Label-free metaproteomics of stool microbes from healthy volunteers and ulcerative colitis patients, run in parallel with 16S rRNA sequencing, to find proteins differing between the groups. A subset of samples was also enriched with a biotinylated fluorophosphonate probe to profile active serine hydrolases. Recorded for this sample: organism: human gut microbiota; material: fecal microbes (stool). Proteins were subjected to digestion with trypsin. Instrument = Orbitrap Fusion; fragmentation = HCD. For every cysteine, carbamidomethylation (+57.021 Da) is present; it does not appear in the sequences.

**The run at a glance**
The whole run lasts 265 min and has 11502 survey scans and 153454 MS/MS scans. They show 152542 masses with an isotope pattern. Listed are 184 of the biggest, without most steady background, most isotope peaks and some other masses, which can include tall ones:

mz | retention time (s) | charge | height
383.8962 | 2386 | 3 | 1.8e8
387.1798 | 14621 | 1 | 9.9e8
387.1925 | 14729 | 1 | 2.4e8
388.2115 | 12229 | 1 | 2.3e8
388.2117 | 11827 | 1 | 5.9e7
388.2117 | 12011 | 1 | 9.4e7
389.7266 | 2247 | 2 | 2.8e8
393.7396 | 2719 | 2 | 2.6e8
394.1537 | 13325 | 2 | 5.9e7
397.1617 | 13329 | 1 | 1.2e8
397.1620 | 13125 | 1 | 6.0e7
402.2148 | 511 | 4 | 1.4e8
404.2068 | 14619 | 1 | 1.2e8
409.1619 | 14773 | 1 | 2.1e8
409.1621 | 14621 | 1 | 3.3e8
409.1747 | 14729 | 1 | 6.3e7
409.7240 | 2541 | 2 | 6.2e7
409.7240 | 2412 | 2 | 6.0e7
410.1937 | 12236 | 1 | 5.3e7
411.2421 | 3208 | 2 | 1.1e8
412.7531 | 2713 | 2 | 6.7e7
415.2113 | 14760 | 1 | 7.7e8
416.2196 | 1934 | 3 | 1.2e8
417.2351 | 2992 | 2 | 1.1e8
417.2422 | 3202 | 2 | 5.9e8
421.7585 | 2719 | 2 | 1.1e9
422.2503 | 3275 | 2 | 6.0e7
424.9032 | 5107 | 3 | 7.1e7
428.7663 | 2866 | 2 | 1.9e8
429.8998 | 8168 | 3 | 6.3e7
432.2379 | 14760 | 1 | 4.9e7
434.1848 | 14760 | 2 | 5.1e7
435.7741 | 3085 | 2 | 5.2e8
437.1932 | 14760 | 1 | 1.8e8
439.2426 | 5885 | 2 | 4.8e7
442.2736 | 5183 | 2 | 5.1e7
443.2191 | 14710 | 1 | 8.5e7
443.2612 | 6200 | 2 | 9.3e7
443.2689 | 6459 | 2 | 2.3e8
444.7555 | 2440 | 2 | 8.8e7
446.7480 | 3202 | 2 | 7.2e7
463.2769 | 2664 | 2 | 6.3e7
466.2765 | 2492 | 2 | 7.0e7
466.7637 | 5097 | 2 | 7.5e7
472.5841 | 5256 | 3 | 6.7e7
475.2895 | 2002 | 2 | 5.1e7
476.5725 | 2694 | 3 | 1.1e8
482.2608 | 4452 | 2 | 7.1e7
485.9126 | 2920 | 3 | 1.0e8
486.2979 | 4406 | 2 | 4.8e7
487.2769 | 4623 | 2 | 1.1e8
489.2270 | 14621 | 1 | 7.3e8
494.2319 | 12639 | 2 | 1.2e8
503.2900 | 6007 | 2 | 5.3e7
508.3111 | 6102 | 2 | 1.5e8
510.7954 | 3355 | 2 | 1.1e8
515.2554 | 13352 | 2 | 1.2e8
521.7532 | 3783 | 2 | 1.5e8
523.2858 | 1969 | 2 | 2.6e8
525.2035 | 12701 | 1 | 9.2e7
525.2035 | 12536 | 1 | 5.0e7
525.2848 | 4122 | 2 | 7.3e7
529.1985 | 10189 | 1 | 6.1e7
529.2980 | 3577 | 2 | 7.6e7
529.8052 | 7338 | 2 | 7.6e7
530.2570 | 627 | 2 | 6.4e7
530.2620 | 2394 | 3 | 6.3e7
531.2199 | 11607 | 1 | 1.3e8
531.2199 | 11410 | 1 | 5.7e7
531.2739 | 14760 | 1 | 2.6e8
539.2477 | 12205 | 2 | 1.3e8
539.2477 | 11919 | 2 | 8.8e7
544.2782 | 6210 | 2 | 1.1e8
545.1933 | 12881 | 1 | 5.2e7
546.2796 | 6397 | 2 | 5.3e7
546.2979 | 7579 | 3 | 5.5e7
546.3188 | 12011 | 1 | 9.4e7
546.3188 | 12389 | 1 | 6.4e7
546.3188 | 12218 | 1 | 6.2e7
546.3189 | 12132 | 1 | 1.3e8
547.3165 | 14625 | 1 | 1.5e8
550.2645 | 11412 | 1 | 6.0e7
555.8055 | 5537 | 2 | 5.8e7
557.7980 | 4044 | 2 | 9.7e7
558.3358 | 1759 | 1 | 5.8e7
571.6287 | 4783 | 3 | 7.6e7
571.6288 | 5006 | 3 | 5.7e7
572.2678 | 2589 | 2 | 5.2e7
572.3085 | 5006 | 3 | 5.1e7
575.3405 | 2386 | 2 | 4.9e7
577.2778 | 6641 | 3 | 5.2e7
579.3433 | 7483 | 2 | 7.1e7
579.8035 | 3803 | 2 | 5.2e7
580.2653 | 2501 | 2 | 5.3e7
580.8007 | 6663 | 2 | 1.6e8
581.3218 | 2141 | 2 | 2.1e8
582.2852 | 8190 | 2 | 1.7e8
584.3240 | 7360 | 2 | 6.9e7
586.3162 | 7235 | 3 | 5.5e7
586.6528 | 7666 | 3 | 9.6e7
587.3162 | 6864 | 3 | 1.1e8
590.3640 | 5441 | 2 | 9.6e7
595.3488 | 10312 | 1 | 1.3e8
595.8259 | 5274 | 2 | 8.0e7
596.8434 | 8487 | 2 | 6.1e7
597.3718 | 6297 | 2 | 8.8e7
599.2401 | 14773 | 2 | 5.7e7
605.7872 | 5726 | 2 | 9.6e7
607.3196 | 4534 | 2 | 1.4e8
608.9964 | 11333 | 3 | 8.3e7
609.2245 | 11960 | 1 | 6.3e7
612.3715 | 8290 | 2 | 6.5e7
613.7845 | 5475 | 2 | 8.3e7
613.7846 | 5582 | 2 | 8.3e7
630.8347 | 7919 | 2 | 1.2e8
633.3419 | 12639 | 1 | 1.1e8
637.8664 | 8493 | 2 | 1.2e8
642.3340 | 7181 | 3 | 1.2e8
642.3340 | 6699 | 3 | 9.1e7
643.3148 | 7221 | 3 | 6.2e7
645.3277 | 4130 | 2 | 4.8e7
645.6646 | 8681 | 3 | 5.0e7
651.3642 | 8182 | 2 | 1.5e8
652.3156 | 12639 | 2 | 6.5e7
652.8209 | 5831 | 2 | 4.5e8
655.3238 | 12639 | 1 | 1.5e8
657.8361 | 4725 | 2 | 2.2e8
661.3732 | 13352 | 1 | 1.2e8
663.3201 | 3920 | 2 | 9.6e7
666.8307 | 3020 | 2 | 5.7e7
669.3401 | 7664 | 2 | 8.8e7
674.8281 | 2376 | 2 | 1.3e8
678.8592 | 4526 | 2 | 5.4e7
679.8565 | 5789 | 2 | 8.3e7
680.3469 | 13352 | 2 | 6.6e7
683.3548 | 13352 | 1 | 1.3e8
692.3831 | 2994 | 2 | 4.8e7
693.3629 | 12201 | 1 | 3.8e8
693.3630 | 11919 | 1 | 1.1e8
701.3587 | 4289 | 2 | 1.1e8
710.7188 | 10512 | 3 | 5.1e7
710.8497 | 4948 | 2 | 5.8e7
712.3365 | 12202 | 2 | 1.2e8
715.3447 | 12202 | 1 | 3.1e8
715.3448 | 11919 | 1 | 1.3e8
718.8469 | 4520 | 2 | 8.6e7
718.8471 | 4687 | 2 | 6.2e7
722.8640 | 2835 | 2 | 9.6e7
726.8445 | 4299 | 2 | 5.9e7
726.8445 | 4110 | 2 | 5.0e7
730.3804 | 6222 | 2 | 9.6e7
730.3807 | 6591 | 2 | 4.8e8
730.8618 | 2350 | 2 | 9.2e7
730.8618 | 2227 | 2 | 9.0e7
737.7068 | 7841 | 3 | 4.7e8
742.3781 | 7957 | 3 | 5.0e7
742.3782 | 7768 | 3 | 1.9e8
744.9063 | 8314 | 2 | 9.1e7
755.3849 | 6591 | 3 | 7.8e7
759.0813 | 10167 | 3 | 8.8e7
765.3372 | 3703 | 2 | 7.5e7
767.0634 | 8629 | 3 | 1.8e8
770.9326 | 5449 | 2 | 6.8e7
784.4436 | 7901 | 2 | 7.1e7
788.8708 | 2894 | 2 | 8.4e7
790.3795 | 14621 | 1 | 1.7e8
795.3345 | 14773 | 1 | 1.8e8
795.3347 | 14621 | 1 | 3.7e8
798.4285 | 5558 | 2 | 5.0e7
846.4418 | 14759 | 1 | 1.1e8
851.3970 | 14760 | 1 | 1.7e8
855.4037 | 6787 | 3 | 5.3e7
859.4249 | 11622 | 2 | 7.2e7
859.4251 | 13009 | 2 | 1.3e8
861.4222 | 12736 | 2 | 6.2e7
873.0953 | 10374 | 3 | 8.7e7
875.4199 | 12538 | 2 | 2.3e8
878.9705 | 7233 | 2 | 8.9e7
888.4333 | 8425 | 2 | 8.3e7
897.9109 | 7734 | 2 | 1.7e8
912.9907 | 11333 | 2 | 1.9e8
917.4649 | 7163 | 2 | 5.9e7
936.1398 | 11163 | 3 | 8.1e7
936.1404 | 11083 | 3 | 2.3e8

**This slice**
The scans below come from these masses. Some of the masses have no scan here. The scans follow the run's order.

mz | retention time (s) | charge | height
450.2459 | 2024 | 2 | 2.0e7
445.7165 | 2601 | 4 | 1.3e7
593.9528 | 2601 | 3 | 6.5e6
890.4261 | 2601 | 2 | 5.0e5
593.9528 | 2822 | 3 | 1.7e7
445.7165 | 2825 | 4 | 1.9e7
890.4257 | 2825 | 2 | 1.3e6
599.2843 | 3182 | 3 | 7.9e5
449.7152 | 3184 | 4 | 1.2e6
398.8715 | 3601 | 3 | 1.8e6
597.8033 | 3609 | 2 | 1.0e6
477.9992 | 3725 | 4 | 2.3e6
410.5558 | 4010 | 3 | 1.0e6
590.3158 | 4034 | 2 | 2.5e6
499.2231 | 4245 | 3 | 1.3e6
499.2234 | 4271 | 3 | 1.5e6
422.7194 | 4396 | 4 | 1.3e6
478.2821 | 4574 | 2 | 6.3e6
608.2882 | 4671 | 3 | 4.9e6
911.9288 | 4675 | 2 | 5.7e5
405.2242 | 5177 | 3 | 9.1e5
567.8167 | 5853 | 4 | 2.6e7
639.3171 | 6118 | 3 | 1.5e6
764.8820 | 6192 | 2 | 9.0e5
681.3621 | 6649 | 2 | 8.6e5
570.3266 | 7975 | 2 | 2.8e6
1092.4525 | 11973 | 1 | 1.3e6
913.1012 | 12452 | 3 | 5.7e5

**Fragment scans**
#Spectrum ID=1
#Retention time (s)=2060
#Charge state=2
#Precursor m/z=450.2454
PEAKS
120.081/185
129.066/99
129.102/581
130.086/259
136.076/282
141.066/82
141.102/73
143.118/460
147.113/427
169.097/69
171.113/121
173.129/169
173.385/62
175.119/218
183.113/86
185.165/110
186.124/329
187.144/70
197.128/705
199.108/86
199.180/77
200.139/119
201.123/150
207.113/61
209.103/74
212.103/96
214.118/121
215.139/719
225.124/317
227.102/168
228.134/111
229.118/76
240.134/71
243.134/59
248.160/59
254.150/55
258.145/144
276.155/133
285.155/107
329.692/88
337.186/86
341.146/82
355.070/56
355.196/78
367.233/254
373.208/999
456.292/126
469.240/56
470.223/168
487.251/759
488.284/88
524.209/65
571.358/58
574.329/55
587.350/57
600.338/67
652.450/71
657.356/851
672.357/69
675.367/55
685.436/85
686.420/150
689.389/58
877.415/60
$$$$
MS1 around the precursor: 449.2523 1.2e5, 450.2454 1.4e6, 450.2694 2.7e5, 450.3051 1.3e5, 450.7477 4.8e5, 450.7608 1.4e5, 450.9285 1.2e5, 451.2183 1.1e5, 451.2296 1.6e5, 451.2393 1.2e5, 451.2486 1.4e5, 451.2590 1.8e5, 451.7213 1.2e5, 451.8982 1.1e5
Peaks accounted for: y(3) = 373.208, y(6) = 657.356, y(4) = 487.251, a(2) = 215.139, y(1)-18 = 129.102, int(LG-28) = 143.118, y(1) = 147.113, b(2)-18 = 225.124, y(1)-17 = 130.086, int(PE) = 227.102, y(4)-17 = 470.223, y(2)-18 = 258.145, y(2) = 276.155, int(LG) = 171.113, int(LN-28) = 200.139, int(LN) = 228.134, int(GLN) = 285.155, int(NP) = 212.103, int(PE-28) = 199.108, int(NPE) = 341.146, y(3)-18 = 355.196, y(5) = 600.338, b(2) = 243.134, y(4)-18 = 469.240
Candidates:
#1 ELGLNPEK, probability 0.98

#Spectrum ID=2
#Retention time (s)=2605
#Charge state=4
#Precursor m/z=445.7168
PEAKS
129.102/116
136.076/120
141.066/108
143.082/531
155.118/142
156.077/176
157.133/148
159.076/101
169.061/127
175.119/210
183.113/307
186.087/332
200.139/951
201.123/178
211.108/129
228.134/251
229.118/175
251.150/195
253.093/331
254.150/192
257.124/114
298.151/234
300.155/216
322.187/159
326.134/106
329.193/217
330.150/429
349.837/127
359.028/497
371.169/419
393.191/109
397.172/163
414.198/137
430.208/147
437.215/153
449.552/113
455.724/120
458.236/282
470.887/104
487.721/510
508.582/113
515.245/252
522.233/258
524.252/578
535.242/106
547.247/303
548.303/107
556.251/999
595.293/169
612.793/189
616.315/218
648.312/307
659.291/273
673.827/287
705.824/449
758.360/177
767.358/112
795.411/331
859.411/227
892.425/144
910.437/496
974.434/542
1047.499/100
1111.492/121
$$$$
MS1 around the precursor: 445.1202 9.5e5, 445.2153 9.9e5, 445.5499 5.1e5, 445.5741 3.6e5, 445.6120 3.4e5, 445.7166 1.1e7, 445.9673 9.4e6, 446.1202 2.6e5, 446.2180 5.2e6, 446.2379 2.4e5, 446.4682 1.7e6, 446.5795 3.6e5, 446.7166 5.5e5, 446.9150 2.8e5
Peaks accounted for: y(9)^2+ = 556.251, int(NL-28) = 200.139, y(9)-64^2+ = 524.252, y(8) = 974.434, b(2) = 143.082, y(8)^2+ = 487.721, y(8)-64 = 910.437, y(12)^2+ = 705.824, y(5)^2+ = 330.150, y(9)^3+ = 371.169, int(AN) = 186.087, int(HD) = 253.093, y(7)-64 = 795.411, y(11)^2+ = 648.312, int(TV-18) = 183.113, y(9)-18^2+ = 547.247, y(12)-64^2+ = 673.827, y(4)-64 = 458.236, y(5) = 659.291, y(4) = 522.233, int(NL) = 228.134, y(5)-64^2+ = 298.151, y(7) = 859.411, y(11)-64^2+ = 616.315, y(3)-64 = 329.193, int(LDA) = 300.155, y(1) = 175.119, int(IH) = 251.150, y(10)^2+ = 612.793, int(TV) = 201.123, y(6) = 758.360, int(LD) = 229.118, y(5)-64 = 595.293, int(AIH) = 322.187, int(DAIH) = 437.215, y(7)^2+ = 430.208, int(ANLD) = 414.198, y(9) = 1111.492, y(8)-64^2+ = 455.724, b(3) = 257.124, y(13)^3+ = 508.582, y(3) = 393.191, y(12)^3+ = 470.887, y(9)-64 = 1047.499
Candidates:
#1 AANLDAIHDTVHEM[Oxidation]AR, probability 0.99

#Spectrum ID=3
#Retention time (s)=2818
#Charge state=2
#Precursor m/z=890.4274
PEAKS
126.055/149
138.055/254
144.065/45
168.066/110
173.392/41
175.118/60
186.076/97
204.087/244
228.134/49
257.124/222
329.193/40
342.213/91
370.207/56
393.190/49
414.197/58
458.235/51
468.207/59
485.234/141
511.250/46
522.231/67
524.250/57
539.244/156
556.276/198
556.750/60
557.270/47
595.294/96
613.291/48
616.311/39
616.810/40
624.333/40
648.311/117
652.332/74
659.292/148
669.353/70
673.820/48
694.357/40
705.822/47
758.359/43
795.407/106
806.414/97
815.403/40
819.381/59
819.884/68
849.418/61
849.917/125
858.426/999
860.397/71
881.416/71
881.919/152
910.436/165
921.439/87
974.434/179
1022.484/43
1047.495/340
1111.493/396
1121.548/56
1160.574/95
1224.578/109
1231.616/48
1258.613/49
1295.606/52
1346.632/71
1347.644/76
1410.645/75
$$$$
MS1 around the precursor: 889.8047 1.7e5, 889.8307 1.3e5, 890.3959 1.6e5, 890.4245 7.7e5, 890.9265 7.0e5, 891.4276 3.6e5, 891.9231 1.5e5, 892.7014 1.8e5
Same neutral mass as scan 2, at another charge, but 4 min later. Recurring here: that scan's y(3), y(4), y(5), y(6), y(8), y(9), y(11)^2+ and y(12)^2+.
Peaks accounted for: precursor-64^2+ = 858.426, y(9) = 1111.493, y(9)-64 = 1047.495, b(3) = 257.124, b(6) = 556.276, y(8) = 974.434, y(8)-64 = 910.436, b(6)-17 = 539.244, precursor-17^2+ = 881.919, y(5) = 659.292, b(5) = 485.234, y(11)^2+ = 648.311, y(10) = 1224.578, y(7)-64 = 795.407, b(8) = 806.414, y(5)-64 = 595.294, y(10)-64 = 1160.574, a(4) = 342.213, b(9) = 921.439, y(12)-64 isotope = 1347.644, y(12) = 1410.645, b(7)-17 = 652.332, y(12)-64 = 1346.632, precursor-18^2+ = 881.416, b(7) = 669.353, y(14)^2+ isotope = 819.884, y(4) = 522.231, y(1) = 175.118, b(5)-17 = 468.207, y(14)^2+ = 819.381, int(ANLD) = 414.197, b(11) = 1121.548, b(4) = 370.207, y(11) = 1295.606, y(4)-64 = 458.235, int(NL) = 228.134, b(12) = 1258.613, y(3) = 393.190, y(12)-64^2+ = 673.820, y(11)-64 = 1231.616, y(12)^2+ = 705.822, y(6) = 758.359, b(10) = 1022.484, y(3)-64 = 329.193, y(6)-64 = 694.357, y(11)-64^2+ isotope = 616.810, y(11)-64^2+ = 616.311
Candidates:
#1 AANLDAIHDTVHEM[Oxidation]AR, probability 0.99

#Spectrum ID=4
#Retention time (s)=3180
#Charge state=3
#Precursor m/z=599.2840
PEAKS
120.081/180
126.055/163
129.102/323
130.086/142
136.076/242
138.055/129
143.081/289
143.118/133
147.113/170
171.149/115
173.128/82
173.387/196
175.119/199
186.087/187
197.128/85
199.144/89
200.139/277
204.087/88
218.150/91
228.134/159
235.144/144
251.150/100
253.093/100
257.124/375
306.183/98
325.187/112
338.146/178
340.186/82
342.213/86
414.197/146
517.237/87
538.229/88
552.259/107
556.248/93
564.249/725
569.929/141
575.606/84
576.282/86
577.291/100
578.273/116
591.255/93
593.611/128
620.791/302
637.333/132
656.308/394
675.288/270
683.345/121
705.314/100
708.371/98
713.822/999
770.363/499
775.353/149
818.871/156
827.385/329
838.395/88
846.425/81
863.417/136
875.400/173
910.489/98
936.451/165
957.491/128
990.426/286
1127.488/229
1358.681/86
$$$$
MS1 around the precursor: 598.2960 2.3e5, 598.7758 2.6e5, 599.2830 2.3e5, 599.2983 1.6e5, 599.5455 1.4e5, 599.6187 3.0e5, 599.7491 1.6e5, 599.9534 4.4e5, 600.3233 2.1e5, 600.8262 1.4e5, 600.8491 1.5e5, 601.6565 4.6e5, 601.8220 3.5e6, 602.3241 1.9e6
Relative to scan 3, the neutral mass is about 15.99 Da heavier. The peaks in common include scan 3's b(3) and y(1). Shifted by that mass, divided by the ion's charge: scan 3's y(4) to 538.229, y(5) to 675.288, y(8) to 990.426, y(9) to 1127.488, y(11)^2+ to 656.308.
Peaks accounted for: y(12)^2+ = 713.822, y(9)^2+ = 564.249, y(13)^2+ = 770.363, y(11)^2+ = 656.308, b(3) = 257.124, y(14)^2+ = 827.385, y(10)^2+ = 620.791, b(2) = 143.081, y(8) = 990.426, int(NL-28) = 200.139, y(5) = 675.288, y(9) = 1127.488, y(1) = 175.119, int(AN) = 186.087, y(5)^2+ = 338.146, y(7) = 875.400, int(NL) = 228.134, y(14)-17^2+ = 818.871, int(ANLD) = 414.197, precursor-17^3+ = 593.611, int(IH) = 251.150, int(HD) = 253.093, y(12)-17^2+ = 705.314, y(4) = 538.229, y(15)^3+ = 575.606
Candidates:
#1 AANLDAIHDTVHEM[Dioxidation]AR, probability 0.85

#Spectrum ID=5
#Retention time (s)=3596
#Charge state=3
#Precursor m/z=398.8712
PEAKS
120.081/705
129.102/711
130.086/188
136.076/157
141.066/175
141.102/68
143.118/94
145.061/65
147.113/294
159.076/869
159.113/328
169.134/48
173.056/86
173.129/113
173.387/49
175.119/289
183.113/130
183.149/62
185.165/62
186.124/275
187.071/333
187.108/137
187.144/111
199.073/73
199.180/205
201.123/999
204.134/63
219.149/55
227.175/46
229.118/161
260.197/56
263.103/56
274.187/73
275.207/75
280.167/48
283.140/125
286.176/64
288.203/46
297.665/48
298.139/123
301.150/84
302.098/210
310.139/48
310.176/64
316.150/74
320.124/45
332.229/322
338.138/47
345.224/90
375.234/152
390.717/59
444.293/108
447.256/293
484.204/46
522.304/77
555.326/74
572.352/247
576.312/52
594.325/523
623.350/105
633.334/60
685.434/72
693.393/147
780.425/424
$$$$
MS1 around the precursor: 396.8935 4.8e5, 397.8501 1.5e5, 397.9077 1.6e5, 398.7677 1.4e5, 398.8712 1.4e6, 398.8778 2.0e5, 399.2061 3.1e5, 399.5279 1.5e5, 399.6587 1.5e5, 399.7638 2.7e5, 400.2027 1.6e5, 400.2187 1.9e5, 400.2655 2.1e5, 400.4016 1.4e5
Peaks accounted for: int(LS) = 201.123, a(2) = 159.076, y(1)-18 = 129.102, Imm-F = 120.081, y(5) = 594.325, y(7) = 780.425, b(2) = 187.071, int(SV-28) = 159.113, y(3) = 332.229, y(1) = 147.113, y(4) = 447.256, int(GK) = 186.124, b(3) = 302.098, y(1)-17 = 130.086, int(DL) = 229.118, y(6) = 693.393, int(SV) = 187.108, int(LS-18) = 183.113, int(DLS-18) = 298.139, int(LS-28) = 173.129, int(DG) = 173.056, int(DGK) = 301.150, y(2) = 275.207, int(DLS) = 316.150, int(DG-28) = 145.061, y(7)^2+ = 390.717, int(FD) = 263.103, y(5)-18 = 576.312, y(5)^2+ = 297.665, b(5)-18 = 484.204, int(FDG) = 320.124
Candidates:
#1 DADLSVFDGKK, probability 0.99

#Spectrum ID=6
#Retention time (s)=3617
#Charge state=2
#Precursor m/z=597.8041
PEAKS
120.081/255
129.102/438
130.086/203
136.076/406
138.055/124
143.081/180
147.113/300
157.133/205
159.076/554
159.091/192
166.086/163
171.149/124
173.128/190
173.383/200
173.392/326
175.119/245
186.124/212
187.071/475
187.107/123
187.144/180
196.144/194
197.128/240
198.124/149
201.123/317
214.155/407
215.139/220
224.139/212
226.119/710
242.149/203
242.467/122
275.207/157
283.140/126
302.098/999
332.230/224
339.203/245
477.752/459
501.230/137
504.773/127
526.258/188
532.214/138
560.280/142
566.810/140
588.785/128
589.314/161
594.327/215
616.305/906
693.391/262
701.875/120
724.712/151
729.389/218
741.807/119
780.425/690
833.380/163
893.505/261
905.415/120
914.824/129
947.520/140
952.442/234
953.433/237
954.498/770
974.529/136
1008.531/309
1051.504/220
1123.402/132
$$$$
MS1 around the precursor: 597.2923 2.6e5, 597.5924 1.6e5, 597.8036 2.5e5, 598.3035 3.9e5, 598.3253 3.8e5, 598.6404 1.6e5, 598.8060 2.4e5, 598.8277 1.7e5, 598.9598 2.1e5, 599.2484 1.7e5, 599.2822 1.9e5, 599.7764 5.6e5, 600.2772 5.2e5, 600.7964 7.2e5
The same neutral mass as scan 5, in a different charge state and at about the same time. Recurring here: scan 5's b(2), b(3), y(1), y(2), y(3), y(5), y(6) and y(7).
Peaks accounted for: b(3) = 302.098, y(7) = 780.425, a(2) = 159.076, b(2) = 187.071, y(1)-18 = 129.102, y(9) = 1008.531, y(1) = 147.113, y(6) = 693.391, y(8) = 893.505, Imm-F = 120.081, y(3) = 332.230, y(5) = 594.327, y(1)-17 = 130.086, y(2) = 275.207, y(9)^2+ = 504.773
Candidates:
#1 DADLSVFDGKK, probability 0.99

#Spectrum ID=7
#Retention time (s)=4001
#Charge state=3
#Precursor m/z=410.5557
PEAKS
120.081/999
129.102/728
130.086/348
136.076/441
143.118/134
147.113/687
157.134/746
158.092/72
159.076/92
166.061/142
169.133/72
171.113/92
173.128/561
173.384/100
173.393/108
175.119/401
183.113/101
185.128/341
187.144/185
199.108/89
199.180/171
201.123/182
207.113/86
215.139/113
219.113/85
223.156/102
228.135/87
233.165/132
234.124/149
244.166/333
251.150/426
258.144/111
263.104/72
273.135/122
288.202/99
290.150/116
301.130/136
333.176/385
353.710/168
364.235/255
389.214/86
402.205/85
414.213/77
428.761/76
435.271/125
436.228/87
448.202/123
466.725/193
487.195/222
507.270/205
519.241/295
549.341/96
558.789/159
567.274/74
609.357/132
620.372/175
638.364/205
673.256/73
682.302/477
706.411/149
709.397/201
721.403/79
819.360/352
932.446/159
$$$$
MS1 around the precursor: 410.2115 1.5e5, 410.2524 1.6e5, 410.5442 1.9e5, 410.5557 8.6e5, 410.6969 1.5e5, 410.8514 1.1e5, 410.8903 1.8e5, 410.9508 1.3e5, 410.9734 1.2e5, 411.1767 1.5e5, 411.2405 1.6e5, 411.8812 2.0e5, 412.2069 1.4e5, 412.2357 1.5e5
Peaks accounted for: none made
Candidates: unassigned

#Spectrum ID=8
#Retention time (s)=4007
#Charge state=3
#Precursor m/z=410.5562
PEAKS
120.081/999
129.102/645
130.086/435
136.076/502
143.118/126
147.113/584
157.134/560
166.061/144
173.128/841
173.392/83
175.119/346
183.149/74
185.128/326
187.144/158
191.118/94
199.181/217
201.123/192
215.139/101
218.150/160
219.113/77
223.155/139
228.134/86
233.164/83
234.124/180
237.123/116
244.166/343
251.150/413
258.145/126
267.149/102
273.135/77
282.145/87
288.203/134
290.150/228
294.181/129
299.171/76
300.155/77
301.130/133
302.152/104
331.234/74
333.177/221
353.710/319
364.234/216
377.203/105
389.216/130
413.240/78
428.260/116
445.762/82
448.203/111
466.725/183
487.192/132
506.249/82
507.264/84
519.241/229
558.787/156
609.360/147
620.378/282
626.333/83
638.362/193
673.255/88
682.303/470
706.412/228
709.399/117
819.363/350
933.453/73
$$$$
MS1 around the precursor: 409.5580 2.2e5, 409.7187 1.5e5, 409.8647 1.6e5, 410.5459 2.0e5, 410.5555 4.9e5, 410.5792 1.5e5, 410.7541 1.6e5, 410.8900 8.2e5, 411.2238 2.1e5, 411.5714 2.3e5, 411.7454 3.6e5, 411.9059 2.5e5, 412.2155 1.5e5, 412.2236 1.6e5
Peaks accounted for: none made
Candidates: no confident match

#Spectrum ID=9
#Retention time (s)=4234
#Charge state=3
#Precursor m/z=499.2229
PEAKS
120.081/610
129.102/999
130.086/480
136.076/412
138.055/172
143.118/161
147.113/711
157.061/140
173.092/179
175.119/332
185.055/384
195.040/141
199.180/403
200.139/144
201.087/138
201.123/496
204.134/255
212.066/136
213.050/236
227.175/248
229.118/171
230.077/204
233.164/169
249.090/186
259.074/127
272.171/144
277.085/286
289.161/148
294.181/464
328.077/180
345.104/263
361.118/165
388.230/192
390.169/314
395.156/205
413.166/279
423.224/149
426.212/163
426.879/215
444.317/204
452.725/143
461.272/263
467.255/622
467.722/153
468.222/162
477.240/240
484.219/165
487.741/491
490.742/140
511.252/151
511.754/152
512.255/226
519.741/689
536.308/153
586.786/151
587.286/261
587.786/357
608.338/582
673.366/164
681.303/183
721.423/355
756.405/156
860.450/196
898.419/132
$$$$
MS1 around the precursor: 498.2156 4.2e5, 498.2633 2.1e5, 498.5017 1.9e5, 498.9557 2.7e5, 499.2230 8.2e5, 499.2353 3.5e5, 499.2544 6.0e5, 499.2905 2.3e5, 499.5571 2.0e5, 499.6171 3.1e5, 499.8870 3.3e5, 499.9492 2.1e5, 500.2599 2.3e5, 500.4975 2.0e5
Peaks accounted for: y(1)-18 = 129.102, y(1) = 147.113, y(8)^2+ = 519.741, Imm-F = 120.081, y(8)-64^2+ = 487.741, y(1)-17 = 130.086, y(2) = 294.181, b(3) = 345.104, b(2)-17 = 213.050, b(2) = 230.077, b(3)-17 = 328.077, y(7)^2+ = 484.219, y(5) = 673.366, y(6)-64 = 756.405, y(4) = 536.308, y(3) = 423.224, b(2)-18 = 212.066
Candidates:
#1 DNDIAM[Oxidation]M[Oxidation]HLEFK, probability 0.99

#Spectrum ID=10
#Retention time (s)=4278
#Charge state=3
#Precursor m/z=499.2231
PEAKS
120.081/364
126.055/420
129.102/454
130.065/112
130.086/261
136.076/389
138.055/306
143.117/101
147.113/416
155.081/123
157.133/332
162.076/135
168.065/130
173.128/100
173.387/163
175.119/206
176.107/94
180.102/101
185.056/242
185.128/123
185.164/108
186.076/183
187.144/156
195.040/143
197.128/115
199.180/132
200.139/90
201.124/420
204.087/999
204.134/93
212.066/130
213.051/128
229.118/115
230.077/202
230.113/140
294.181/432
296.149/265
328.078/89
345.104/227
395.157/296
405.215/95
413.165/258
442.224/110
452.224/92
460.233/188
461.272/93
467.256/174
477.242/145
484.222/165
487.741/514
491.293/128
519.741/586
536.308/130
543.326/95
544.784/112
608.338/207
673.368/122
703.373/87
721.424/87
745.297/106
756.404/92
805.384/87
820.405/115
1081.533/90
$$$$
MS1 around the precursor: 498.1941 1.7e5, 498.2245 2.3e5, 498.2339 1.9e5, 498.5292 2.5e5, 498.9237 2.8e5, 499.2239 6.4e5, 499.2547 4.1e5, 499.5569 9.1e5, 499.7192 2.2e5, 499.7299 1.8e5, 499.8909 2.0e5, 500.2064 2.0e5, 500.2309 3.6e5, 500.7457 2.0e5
The same precursor as scan 9. Recurring here: scan 9's b(2), b(3), y(1), y(2), y(4), y(5), y(7)^2+ and y(8)^2+.
Peaks accounted for: y(8)^2+ = 519.741, y(8)-64^2+ = 487.741, y(1)-18 = 129.102, y(2) = 294.181, y(1) = 147.113, Imm-F = 120.081, y(1)-17 = 130.086, b(3) = 345.104, b(2) = 230.077, y(7)^2+ = 484.222, y(4) = 536.308, b(2)-18 = 212.066, b(2)-17 = 213.051, y(5) = 673.368, y(6) = 820.405, y(3)-18 = 405.215, y(7)-64^2+ = 452.224, y(6)-64 = 756.404, b(3)-17 = 328.078
Candidates:
#1 DNDIAM[Oxidation]M[Oxidation]HLEFK, probability 0.99

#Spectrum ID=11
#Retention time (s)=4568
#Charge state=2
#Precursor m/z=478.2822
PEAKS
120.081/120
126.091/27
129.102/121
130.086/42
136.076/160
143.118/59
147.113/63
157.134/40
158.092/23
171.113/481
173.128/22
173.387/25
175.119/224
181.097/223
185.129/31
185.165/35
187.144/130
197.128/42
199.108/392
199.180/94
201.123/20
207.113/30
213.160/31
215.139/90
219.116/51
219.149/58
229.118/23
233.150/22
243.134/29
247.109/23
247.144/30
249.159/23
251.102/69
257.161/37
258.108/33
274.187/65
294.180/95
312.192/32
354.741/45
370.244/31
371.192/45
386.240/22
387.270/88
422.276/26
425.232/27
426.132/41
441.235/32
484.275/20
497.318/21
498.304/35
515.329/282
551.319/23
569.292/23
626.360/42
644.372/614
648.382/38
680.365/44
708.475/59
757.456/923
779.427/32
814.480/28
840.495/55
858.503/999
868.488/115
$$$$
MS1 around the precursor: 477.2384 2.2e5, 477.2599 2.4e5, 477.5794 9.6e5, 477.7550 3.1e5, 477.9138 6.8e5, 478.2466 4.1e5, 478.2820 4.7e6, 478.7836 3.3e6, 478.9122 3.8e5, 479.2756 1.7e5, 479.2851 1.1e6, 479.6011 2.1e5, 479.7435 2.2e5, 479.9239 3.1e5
Peaks accounted for: y(7) = 858.503, y(6) = 757.456, y(5) = 644.372, a(2) = 171.113, b(2) = 199.108, y(4) = 515.329, y(1) = 175.119, b(2)-18 = 181.097, int(TI-28) = 187.144, b(3)-18 = 294.180, int(TI) = 215.139, y(3) = 387.270, y(2) = 274.187, y(7)-18 = 840.495, int(IEQ) = 371.192, y(5)-18 = 626.360, int(TI-18) = 197.128, y(2)-17 = 257.161, y(4)-17 = 498.304, int(LV-28) = 185.165, int(EQ) = 258.108, b(4) = 441.235, b(3) = 312.192, y(3)-17 = 370.244, int(LV) = 213.160, int(IE) = 243.134, b(5) = 569.292, y(1)-17 = 158.092, y(4)-18 = 497.318, int(IEQL) = 484.275
Candidates:
#1 PTIEQLVR, probability 0.99

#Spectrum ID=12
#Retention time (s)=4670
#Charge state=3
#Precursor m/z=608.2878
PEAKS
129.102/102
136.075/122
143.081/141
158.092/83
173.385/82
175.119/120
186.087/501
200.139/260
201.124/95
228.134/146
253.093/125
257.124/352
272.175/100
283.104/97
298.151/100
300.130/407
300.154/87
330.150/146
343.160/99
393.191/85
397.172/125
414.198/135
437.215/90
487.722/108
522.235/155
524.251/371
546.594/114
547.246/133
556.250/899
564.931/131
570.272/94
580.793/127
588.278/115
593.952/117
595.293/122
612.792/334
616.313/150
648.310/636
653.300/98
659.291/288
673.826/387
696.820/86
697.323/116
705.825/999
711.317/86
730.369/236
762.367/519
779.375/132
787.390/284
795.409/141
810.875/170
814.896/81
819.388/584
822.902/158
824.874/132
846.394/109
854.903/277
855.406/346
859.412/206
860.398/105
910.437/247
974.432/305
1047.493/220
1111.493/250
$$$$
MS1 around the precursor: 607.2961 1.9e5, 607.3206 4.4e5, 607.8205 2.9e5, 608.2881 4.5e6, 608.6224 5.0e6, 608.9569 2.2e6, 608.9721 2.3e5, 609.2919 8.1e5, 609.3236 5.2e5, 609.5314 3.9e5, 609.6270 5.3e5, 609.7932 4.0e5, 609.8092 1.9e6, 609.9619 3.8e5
Compared with scan 3, this peptide measures about 43.00 Da heavier. Shared peaks include that scan's y(3), y(4), y(5), y(8), y(9), y(11)^2+, y(12)^2+ and y(14)^2+. Moved by the same mass: that scan's b(3) to 300.130.
Peaks accounted for: y(12)^2+ = 705.825, y(9)^2+ = 556.250, y(11)^2+ = 648.310, y(14)^2+ = 819.388, y(13)^2+ = 762.367, b(2) = 186.087, b(3) = 300.130, y(12)-64^2+ = 673.826, b(10)-18^2+ = 524.251, y(15)^2+ isotope = 855.406, y(10)^2+ = 612.792, y(8) = 974.432, y(5) = 659.291, y(14)-64^2+ = 787.390, y(15)^2+ = 854.903, int(NL-28) = 200.139, y(9) = 1111.493, y(8)-64 = 910.437, y(13)-64^2+ = 730.369, b(10)-18 = 1047.493, y(7) = 859.412, y(14)-17^2+ = 810.875, y(15)-64^2+ = 822.902, y(4) = 522.235, y(11)-64^2+ = 616.313, int(NL) = 228.134, y(5)^2+ = 330.150, y(7)-64 = 795.409, int(ANLD) = 414.198, y(9)-18^2+ = 547.246, b(15)^2+ = 824.874, y(10)-64^2+ = 580.793, int(HD) = 253.093, y(5)-64 = 595.293, y(1) = 175.119, y(12)-18^2+ isotope = 697.323, y(14)^3+ = 546.594, y(15)-17^2+ = 846.394, y(8)^2+ = 487.722, y(5)-64^2+ = 298.151, int(NLD) = 343.160, b(3)-17 = 283.104, int(TV) = 201.124, y(15)^3+ = 570.272, int(DAIH) = 437.215, int(LDA) = 300.154, y(12)-18^2+ = 696.820, y(3) = 393.191, a(2) = 158.092
Candidates:
#1 [Carbamyl]-AANLDAIHDTVHEM[Oxidation]AR, probability 0.80

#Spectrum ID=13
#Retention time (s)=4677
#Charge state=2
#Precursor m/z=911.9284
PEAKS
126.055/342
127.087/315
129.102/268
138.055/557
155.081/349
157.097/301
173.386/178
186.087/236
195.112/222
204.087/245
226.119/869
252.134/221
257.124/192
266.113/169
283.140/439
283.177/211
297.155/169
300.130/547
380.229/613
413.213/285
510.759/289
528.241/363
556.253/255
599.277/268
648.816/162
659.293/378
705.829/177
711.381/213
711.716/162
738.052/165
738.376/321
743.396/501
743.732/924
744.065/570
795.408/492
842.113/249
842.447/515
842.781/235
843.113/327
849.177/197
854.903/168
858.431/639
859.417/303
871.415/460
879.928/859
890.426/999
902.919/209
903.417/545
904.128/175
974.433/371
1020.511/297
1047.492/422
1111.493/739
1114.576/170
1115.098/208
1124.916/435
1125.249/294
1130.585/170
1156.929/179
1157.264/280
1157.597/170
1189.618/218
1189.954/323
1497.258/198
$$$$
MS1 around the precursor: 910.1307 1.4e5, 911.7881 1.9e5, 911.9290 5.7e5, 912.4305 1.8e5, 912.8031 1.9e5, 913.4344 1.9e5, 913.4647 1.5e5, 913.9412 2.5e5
Compared with scan 3, the neutral mass is about 43.00 Da heavier. Shared peaks include scan 3's y(5), y(8), y(9) and y(12)^2+. Shifted by that mass: scan 3's b(3) to 300.130, b(4) to 413.213, b(5) to 528.241, b(6) to 599.277.
Peaks accounted for: precursor-64^2+ = 879.928, y(9) = 1111.493, b(3) = 300.130, precursor-17^2+ = 903.417, y(7)-64 = 795.408, b(10)-18 = 1047.492, y(5) = 659.293, y(8) = 974.433, b(5) = 528.241, b(4) = 413.213, b(6) = 599.277, y(9)^2+ = 556.253, b(2) = 186.087, precursor-18^2+ = 902.919, y(12)^2+ = 705.829, y(15)^2+ = 854.903
Candidates:
#1 [Carbamyl]-AANLDAIHDTVHEM[Oxidation]AR, probability 0.85

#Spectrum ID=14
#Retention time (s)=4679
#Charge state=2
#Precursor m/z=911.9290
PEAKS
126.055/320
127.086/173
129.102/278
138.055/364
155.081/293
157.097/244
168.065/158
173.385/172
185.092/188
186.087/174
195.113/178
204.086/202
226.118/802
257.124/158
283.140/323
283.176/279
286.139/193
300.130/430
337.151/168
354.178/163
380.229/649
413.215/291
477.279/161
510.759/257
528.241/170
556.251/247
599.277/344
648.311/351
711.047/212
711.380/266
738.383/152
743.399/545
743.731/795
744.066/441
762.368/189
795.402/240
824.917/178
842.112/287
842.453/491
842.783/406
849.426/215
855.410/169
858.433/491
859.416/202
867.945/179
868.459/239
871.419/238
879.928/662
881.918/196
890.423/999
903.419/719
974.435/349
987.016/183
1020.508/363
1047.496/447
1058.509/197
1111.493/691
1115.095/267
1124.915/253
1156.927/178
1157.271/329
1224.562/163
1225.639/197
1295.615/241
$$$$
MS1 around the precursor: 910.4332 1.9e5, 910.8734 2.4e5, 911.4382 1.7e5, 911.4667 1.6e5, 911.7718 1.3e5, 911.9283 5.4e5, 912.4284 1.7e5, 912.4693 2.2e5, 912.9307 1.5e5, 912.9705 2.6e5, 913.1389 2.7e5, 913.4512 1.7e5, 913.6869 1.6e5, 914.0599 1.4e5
Same precursor as scan 13 and at about the same time. The peaks in common include that scan's b(2), b(3), b(4), b(5), b(6), y(8), y(9) and y(9)^2+.
Peaks accounted for: precursor-17^2+ = 903.419, y(9) = 1111.493, precursor-64^2+ = 879.928, y(9)-64 = 1047.496, b(3) = 300.130, y(11)^2+ = 648.311, y(8) = 974.435, b(6) = 599.277, b(4) = 413.215, y(9)^2+ = 556.251, y(11) = 1295.615, b(8) = 849.426, y(7) = 859.416, y(13)^2+ = 762.368, b(2) = 186.087, b(5) = 528.241
Candidates:
#1 [Carbamyl]-AANLDAIHDTVHEM[Oxidation]AR, probability 0.75

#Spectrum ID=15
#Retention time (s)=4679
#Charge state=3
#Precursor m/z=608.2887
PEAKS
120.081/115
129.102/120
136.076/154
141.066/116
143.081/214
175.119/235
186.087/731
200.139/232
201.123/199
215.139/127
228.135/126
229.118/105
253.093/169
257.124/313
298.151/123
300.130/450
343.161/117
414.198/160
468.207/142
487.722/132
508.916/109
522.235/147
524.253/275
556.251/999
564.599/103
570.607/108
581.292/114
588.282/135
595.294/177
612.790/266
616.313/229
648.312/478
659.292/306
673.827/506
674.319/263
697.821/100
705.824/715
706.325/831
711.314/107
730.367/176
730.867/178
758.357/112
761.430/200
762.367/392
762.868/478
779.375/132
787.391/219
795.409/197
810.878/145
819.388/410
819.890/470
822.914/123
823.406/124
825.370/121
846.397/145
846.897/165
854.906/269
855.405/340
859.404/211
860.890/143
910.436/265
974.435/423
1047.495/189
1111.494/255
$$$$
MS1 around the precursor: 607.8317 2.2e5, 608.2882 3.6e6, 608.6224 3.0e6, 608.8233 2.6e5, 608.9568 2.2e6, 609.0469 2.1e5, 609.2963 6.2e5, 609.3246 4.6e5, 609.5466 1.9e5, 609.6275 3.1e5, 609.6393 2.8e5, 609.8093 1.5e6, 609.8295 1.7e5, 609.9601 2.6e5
The same neutral mass as scan 13, at another charge and at about the same time. Recurring here: that scan's b(2), b(3), y(5), y(8), y(9), y(9)^2+, y(12)^2+ and y(15)^2+.
Peaks accounted for: y(9)^2+ = 556.251, y(12)^2+ isotope = 706.325, b(2) = 186.087, y(12)^2+ = 705.824, y(12)-64^2+ = 673.827, y(11)^2+ = 648.312, y(13)^2+ isotope = 762.868, y(14)^2+ isotope = 819.890, b(3) = 300.130, y(8) = 974.435, y(14)^2+ = 819.388, y(13)^2+ = 762.367, y(15)^2+ isotope = 855.405, y(5) = 659.292, y(9)-64^2+ = 524.253, y(15)^2+ = 854.906, y(10)^2+ = 612.790, y(8)-64 = 910.436, y(9) = 1111.494, y(1) = 175.119, int(NL-28) = 200.139, y(11)-64^2+ = 616.313, y(14)-64^2+ = 787.391, y(7) = 859.404, int(TV) = 201.123, y(7)-64 = 795.409, y(9)-64 = 1047.495, y(13)-64^2+ isotope = 730.867, y(5)-64 = 595.294, y(13)-64^2+ = 730.367, int(HD) = 253.093, y(15)-17^2+ isotope = 846.897, int(ANLD) = 414.198, y(4) = 522.235, y(15)-17^2+ = 846.397, y(14)-17^2+ = 810.878, y(8)^2+ = 487.722, int(NL) = 228.135, int(NLD) = 343.161, y(6) = 758.357, int(LD) = 229.118
Candidates:
#1 [Carbamyl]-AANLDAIHDTVHEM[Oxidation]AR, probability 0.80

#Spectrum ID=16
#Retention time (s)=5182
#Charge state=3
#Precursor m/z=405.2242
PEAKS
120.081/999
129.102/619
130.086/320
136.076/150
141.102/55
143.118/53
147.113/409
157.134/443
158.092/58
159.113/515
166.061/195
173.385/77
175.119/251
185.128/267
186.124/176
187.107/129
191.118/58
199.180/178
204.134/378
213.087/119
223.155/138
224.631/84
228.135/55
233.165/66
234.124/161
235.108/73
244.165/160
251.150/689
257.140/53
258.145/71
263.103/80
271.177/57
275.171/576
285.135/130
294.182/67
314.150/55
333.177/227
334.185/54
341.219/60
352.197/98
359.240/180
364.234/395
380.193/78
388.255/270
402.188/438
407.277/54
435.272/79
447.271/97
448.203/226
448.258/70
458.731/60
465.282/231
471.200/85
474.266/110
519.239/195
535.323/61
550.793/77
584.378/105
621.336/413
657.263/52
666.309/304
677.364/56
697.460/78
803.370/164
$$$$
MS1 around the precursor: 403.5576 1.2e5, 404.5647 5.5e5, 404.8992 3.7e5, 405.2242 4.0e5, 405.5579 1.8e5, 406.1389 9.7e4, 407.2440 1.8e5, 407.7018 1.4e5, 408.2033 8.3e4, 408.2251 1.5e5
Peaks accounted for: Imm-F = 120.081, y(1)-18 = 129.102, a(2) = 157.134, y(7)^2+ = 402.188, y(1) = 147.113, y(1)-17 = 130.086, y(6) = 666.309, b(2) = 185.128, y(3) = 333.177, y(4) = 448.203, y(5) = 519.239, y(7) = 803.370, int(HFAD) = 471.200, int(ALLH) = 435.272, y(10)^2+ = 550.793, y(2)-18 = 258.145, y(8)^2+ = 458.731
Candidates:
#1 IALLHFADGEK, probability 0.99
Further peaks fit a co-eluting peptide: IHLTPDFIAGK (3+), giving y(2) = 204.134, b(2) = 251.150, y(3) = 275.171, b(3) = 364.234, y(4) = 388.255, b(4) = 465.282, y(5) = 535.323, b(6) = 677.364

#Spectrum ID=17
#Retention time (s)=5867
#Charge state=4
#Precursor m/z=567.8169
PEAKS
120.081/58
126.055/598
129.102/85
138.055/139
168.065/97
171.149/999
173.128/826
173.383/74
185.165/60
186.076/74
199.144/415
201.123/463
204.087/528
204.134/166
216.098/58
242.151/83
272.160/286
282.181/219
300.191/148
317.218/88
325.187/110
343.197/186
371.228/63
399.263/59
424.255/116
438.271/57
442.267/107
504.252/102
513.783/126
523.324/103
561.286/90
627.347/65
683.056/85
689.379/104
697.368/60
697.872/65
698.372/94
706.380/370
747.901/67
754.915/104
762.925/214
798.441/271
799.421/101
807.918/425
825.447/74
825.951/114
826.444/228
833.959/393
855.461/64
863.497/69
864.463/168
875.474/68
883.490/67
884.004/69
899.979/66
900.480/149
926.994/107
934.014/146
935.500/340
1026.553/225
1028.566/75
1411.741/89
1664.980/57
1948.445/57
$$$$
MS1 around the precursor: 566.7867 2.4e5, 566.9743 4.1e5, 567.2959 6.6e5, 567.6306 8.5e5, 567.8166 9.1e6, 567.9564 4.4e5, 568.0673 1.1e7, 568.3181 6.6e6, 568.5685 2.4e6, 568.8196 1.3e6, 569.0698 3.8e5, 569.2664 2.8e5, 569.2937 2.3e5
Peaks accounted for: none made
Candidates: no reliable match

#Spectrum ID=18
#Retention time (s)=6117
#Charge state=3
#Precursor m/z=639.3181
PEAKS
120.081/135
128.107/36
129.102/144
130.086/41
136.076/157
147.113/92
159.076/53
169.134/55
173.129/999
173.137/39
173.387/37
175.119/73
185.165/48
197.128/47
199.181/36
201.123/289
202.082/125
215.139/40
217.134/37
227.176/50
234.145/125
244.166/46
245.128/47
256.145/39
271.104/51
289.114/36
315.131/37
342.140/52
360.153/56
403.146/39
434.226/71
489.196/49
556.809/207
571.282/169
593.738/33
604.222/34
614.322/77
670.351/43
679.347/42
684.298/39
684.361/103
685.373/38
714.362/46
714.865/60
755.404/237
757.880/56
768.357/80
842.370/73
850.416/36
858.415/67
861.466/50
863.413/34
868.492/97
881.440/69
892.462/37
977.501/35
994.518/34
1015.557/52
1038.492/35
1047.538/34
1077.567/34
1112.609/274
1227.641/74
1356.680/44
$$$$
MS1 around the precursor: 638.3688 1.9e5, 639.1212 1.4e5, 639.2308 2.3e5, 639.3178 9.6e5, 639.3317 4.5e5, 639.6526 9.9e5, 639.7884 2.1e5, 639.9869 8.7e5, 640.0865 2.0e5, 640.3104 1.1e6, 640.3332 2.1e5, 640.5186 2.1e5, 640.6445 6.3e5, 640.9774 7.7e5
Peaks accounted for: a(2) = 173.129, b(2) = 201.123, y(10) = 1112.609, y(7) = 755.404, y(10)^2+ = 556.809, y(5) = 571.282, y(1)-18 = 129.102, Imm-F = 120.081, int(SN) = 202.082, y(2) = 234.145, y(6) = 684.361, y(8) = 868.492, y(1) = 147.113, y(11)^2+ = 614.322, y(11) = 1227.641, y(4) = 434.226, y(16)^2+ = 858.415, y(13)^2+ isotope = 714.865, y(14)^2+ = 757.880, int(DPF) = 360.153, int(SA) = 159.076, y(9) = 1015.557, int(SNS-18) = 271.104, int(EDPF) = 489.196, int(PF) = 245.128, y(13)^2+ = 714.362, y(12) = 1356.680, y(1)-17 = 130.086, int(SAED) = 403.146, int(PF-28) = 217.134, int(SNS) = 289.114
Candidates:
#1 SISNSAEDPFIAIHAESK, probability 0.99

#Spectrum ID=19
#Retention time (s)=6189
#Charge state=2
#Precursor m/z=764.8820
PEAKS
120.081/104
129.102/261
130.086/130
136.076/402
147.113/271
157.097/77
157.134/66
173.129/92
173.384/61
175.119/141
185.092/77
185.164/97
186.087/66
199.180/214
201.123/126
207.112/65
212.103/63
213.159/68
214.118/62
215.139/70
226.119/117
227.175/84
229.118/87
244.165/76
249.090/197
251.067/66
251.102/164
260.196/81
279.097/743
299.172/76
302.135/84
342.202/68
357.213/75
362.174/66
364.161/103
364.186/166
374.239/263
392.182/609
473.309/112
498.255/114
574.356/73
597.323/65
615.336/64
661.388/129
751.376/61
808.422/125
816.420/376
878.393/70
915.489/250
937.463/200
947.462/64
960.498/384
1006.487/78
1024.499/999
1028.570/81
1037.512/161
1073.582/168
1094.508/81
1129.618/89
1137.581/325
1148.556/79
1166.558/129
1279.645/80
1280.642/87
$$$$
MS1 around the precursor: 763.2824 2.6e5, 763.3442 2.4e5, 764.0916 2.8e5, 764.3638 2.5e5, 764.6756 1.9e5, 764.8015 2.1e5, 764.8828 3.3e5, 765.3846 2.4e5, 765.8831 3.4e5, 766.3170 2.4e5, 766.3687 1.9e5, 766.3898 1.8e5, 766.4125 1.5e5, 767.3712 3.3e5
Peaks accounted for: y(9) = 1024.499, b(2) = 279.097, b(3) = 392.182, Imm-Y = 136.076, y(9)-64 = 960.498, y(10) = 1137.581, y(1) = 147.113, y(3) = 374.239, y(1)-18 = 129.102, int(II-28) = 199.180, y(8) = 937.463, y(10)-64 = 1073.582, a(3) = 364.186, a(2) = 251.102, y(1)-17 = 130.086, y(6) = 661.388, int(IS) = 201.123, y(7) = 808.422, y(4) = 473.309, int(IS-28) = 173.129, int(DI) = 229.118, int(II) = 227.175, y(2) = 260.196, y(9)-18 = 1006.487, y(3)-17 = 357.213, y(5) = 574.356, int(DII) = 342.202, int(VN) = 214.118
Candidates:
#1 YDIISEM[Oxidation]STVNIK, probability 0.99

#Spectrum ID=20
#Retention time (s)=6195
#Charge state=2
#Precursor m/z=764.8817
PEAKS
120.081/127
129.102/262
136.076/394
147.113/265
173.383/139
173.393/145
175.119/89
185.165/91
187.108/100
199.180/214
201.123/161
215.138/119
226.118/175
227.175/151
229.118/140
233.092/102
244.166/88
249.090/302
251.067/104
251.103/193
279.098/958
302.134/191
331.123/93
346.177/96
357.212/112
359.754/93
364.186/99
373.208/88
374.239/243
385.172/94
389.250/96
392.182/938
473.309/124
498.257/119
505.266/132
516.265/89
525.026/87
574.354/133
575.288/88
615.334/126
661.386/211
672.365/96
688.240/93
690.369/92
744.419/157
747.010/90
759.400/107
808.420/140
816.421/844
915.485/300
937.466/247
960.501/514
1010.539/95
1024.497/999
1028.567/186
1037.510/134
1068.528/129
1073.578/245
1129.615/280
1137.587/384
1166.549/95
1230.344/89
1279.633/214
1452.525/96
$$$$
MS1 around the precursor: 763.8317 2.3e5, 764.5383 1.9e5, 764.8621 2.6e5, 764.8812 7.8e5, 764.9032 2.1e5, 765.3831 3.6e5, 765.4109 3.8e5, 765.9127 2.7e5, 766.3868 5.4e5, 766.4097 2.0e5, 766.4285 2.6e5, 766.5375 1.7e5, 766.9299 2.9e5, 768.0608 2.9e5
Same precursor as scan 19 and at about the same time. The peaks in common include that scan's y(3), y(4), y(5), y(6), y(7), y(8), y(9) and y(10).
Peaks accounted for: y(9) = 1024.497, b(2) = 279.098, b(3) = 392.182, y(9)-64 = 960.501, Imm-Y = 136.076, y(10) = 1137.587, y(1) = 147.113, y(1)-18 = 129.102, y(8) = 937.466, y(10)-64 = 1073.578, y(3) = 374.239, int(II-28) = 199.180, y(6) = 661.386, a(2) = 251.103, int(IS) = 201.123, int(II) = 227.175, y(7) = 808.420, int(DI) = 229.118, y(5) = 574.354, b(4) = 505.266, y(4) = 473.309, y(3)-17 = 357.212, a(3) = 364.186
Candidates:
#1 YDIISEM[Oxidation]STVNIK, probability 0.99

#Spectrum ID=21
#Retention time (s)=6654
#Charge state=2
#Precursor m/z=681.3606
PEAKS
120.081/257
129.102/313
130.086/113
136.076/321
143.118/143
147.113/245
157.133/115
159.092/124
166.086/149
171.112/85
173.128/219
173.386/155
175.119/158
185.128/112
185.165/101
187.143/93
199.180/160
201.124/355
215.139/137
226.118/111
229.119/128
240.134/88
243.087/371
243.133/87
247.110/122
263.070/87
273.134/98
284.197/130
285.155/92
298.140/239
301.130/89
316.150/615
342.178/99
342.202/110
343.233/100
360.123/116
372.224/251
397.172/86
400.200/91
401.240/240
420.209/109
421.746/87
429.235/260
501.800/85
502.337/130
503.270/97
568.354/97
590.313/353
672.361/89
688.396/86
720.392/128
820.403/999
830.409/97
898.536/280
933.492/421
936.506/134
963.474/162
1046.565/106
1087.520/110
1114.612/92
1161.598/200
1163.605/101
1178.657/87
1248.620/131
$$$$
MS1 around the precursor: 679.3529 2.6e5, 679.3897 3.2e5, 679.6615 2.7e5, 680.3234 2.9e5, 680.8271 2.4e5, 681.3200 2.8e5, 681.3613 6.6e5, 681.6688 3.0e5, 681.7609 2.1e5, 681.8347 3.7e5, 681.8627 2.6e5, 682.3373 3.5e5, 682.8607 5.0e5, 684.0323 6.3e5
Peaks accounted for: y(8) = 820.403, b(3) = 316.150, y(9) = 933.492, b(2) = 201.124, y(6) = 590.313, y(1)-18 = 129.102, b(4) = 429.235, y(1) = 147.113, a(4) = 401.240, b(3)-18 = 298.140, a(2) = 173.128, y(11) = 1161.598, y(12) = 1248.620, y(1)-17 = 130.086, int(DLI) = 342.202, y(4) = 420.209, y(10) = 1046.565, precursor-18^2+ = 672.361
Candidates:
#1 LSDLITEGLGTDK, probability 0.99

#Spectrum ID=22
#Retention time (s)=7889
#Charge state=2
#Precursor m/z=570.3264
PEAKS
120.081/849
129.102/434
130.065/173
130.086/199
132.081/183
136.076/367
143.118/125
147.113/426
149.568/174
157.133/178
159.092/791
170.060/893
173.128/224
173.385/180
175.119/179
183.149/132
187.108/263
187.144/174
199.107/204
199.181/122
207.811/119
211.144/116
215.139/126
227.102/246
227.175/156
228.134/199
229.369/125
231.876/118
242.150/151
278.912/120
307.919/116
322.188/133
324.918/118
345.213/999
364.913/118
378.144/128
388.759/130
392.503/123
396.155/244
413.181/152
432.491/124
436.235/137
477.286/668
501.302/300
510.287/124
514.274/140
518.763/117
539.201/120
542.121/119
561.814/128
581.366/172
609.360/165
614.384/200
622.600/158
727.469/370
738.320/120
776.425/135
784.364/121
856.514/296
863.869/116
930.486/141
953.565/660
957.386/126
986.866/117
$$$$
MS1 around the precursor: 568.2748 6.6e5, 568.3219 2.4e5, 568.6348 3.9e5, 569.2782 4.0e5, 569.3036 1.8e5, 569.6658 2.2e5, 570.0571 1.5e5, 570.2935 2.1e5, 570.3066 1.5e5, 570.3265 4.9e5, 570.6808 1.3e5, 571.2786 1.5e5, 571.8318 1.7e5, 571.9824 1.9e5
Peaks accounted for: y(3) = 345.213, Imm-W = 159.092, y(9)^2+ = 477.286, y(9) = 953.565, y(1)-18 = 129.102, y(1) = 147.113, y(7) = 727.469, y(5) = 501.302, y(8) = 856.514, y(6) = 614.384, y(1)-17 = 130.086, int(PELIGV) = 609.360, b(3) = 413.181, y(5)-18^2+ = 242.150, precursor-17^2+ = 561.814, int(PELIG) = 510.287
Candidates:
#1 WPELIGVPTK, probability 0.99

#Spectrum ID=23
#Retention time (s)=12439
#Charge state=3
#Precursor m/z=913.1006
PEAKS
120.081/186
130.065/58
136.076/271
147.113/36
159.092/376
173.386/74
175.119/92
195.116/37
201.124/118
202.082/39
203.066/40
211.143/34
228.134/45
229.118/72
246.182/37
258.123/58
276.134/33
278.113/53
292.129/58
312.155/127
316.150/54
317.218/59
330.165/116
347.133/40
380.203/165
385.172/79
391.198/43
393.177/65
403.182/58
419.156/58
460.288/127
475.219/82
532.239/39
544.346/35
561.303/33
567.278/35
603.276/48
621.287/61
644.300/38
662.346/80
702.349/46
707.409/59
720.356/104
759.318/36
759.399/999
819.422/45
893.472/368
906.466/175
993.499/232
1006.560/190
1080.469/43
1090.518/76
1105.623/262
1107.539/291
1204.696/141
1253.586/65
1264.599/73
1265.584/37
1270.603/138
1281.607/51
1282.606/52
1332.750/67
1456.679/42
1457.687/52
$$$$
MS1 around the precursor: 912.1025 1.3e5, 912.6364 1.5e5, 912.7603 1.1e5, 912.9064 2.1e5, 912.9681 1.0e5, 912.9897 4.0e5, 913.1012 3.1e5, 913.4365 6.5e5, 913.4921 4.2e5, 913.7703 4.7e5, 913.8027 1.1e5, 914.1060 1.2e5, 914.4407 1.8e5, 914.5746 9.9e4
Peaks accounted for: y(7) = 759.399, Imm-W = 159.092, y(10) = 1107.539, Imm-Y = 136.076, y(9) = 993.499, Imm-F = 120.081, y(8) = 906.466, y(7)^2+ = 380.203, y(11) = 1270.603, y(4) = 460.288, int(IS) = 201.124, y(1) = 175.119, y(6) = 662.346, b(4)-18 = 385.172, y(10)-17 = 1090.518, y(11)-17 = 1253.586, b(4) = 403.182, int(AW) = 258.123, b(3) = 316.150, int(YN) = 278.113, y(12) isotope = 1457.687, b(12) isotope = 1282.606, b(12) = 1281.607, b(10)-17 = 1080.469, y(12) = 1456.679, b(2) = 203.066, int(NS) = 202.082, b(5)-18 = 532.239, int(FQ) = 276.134
Candidates:
#1 SDISFQNTGFLAWYNSFPSDATLR, probability 0.99
Further peaks fit a co-eluting peptide: DLTYQVVLGEYNLAVK (2+), giving y(1) = 147.113, b(2) = 229.118, y(2) = 246.182, y(3) = 317.218, b(3) = 330.165, y(5) = 544.346, b(5) = 621.287, y(6) = 707.409, b(6) = 720.356, b(7) = 819.422, y(8) = 893.472, y(9) = 1006.560, y(10) = 1105.623, y(11) = 1204.696, y(12) = 1332.750

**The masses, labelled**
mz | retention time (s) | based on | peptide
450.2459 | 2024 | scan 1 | ELGLNPEK
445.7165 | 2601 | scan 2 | AANLDAIHDTVHEM[Oxidation]AR
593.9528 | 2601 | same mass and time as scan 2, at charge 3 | AANLDAIHDTVHEM[Oxidation]AR
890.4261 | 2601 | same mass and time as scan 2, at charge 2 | AANLDAIHDTVHEM[Oxidation]AR
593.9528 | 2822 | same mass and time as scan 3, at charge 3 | AANLDAIHDTVHEM[Oxidation]AR
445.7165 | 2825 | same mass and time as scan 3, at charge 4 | AANLDAIHDTVHEM[Oxidation]AR
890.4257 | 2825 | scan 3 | AANLDAIHDTVHEM[Oxidation]AR
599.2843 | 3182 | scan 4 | AANLDAIHDTVHEM[Dioxidation]AR
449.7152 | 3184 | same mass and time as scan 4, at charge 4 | AANLDAIHDTVHEM[Dioxidation]AR
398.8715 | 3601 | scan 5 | DADLSVFDGKK
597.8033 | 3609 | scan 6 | DADLSVFDGKK
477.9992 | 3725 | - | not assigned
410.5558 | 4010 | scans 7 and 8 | not assigned
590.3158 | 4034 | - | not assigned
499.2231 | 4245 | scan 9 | DNDIAM[Oxidation]M[Oxidation]HLEFK
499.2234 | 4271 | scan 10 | DNDIAM[Oxidation]M[Oxidation]HLEFK
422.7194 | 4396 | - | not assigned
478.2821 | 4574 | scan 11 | PTIEQLVR
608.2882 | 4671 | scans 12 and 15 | [Carbamyl]-AANLDAIHDTVHEM[Oxidation]AR (uncertain)
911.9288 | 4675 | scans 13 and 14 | [Carbamyl]-AANLDAIHDTVHEM[Oxidation]AR
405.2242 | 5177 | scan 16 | IALLHFADGEK
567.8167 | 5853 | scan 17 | not assigned
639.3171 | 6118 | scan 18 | SISNSAEDPFIAIHAESK
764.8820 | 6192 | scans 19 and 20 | YDIISEM[Oxidation]STVNIK
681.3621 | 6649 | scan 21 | LSDLITEGLGTDK
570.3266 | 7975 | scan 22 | WPELIGVPTK
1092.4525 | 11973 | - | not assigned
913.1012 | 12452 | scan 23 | SDISFQNTGFLAWYNSFPSDATLR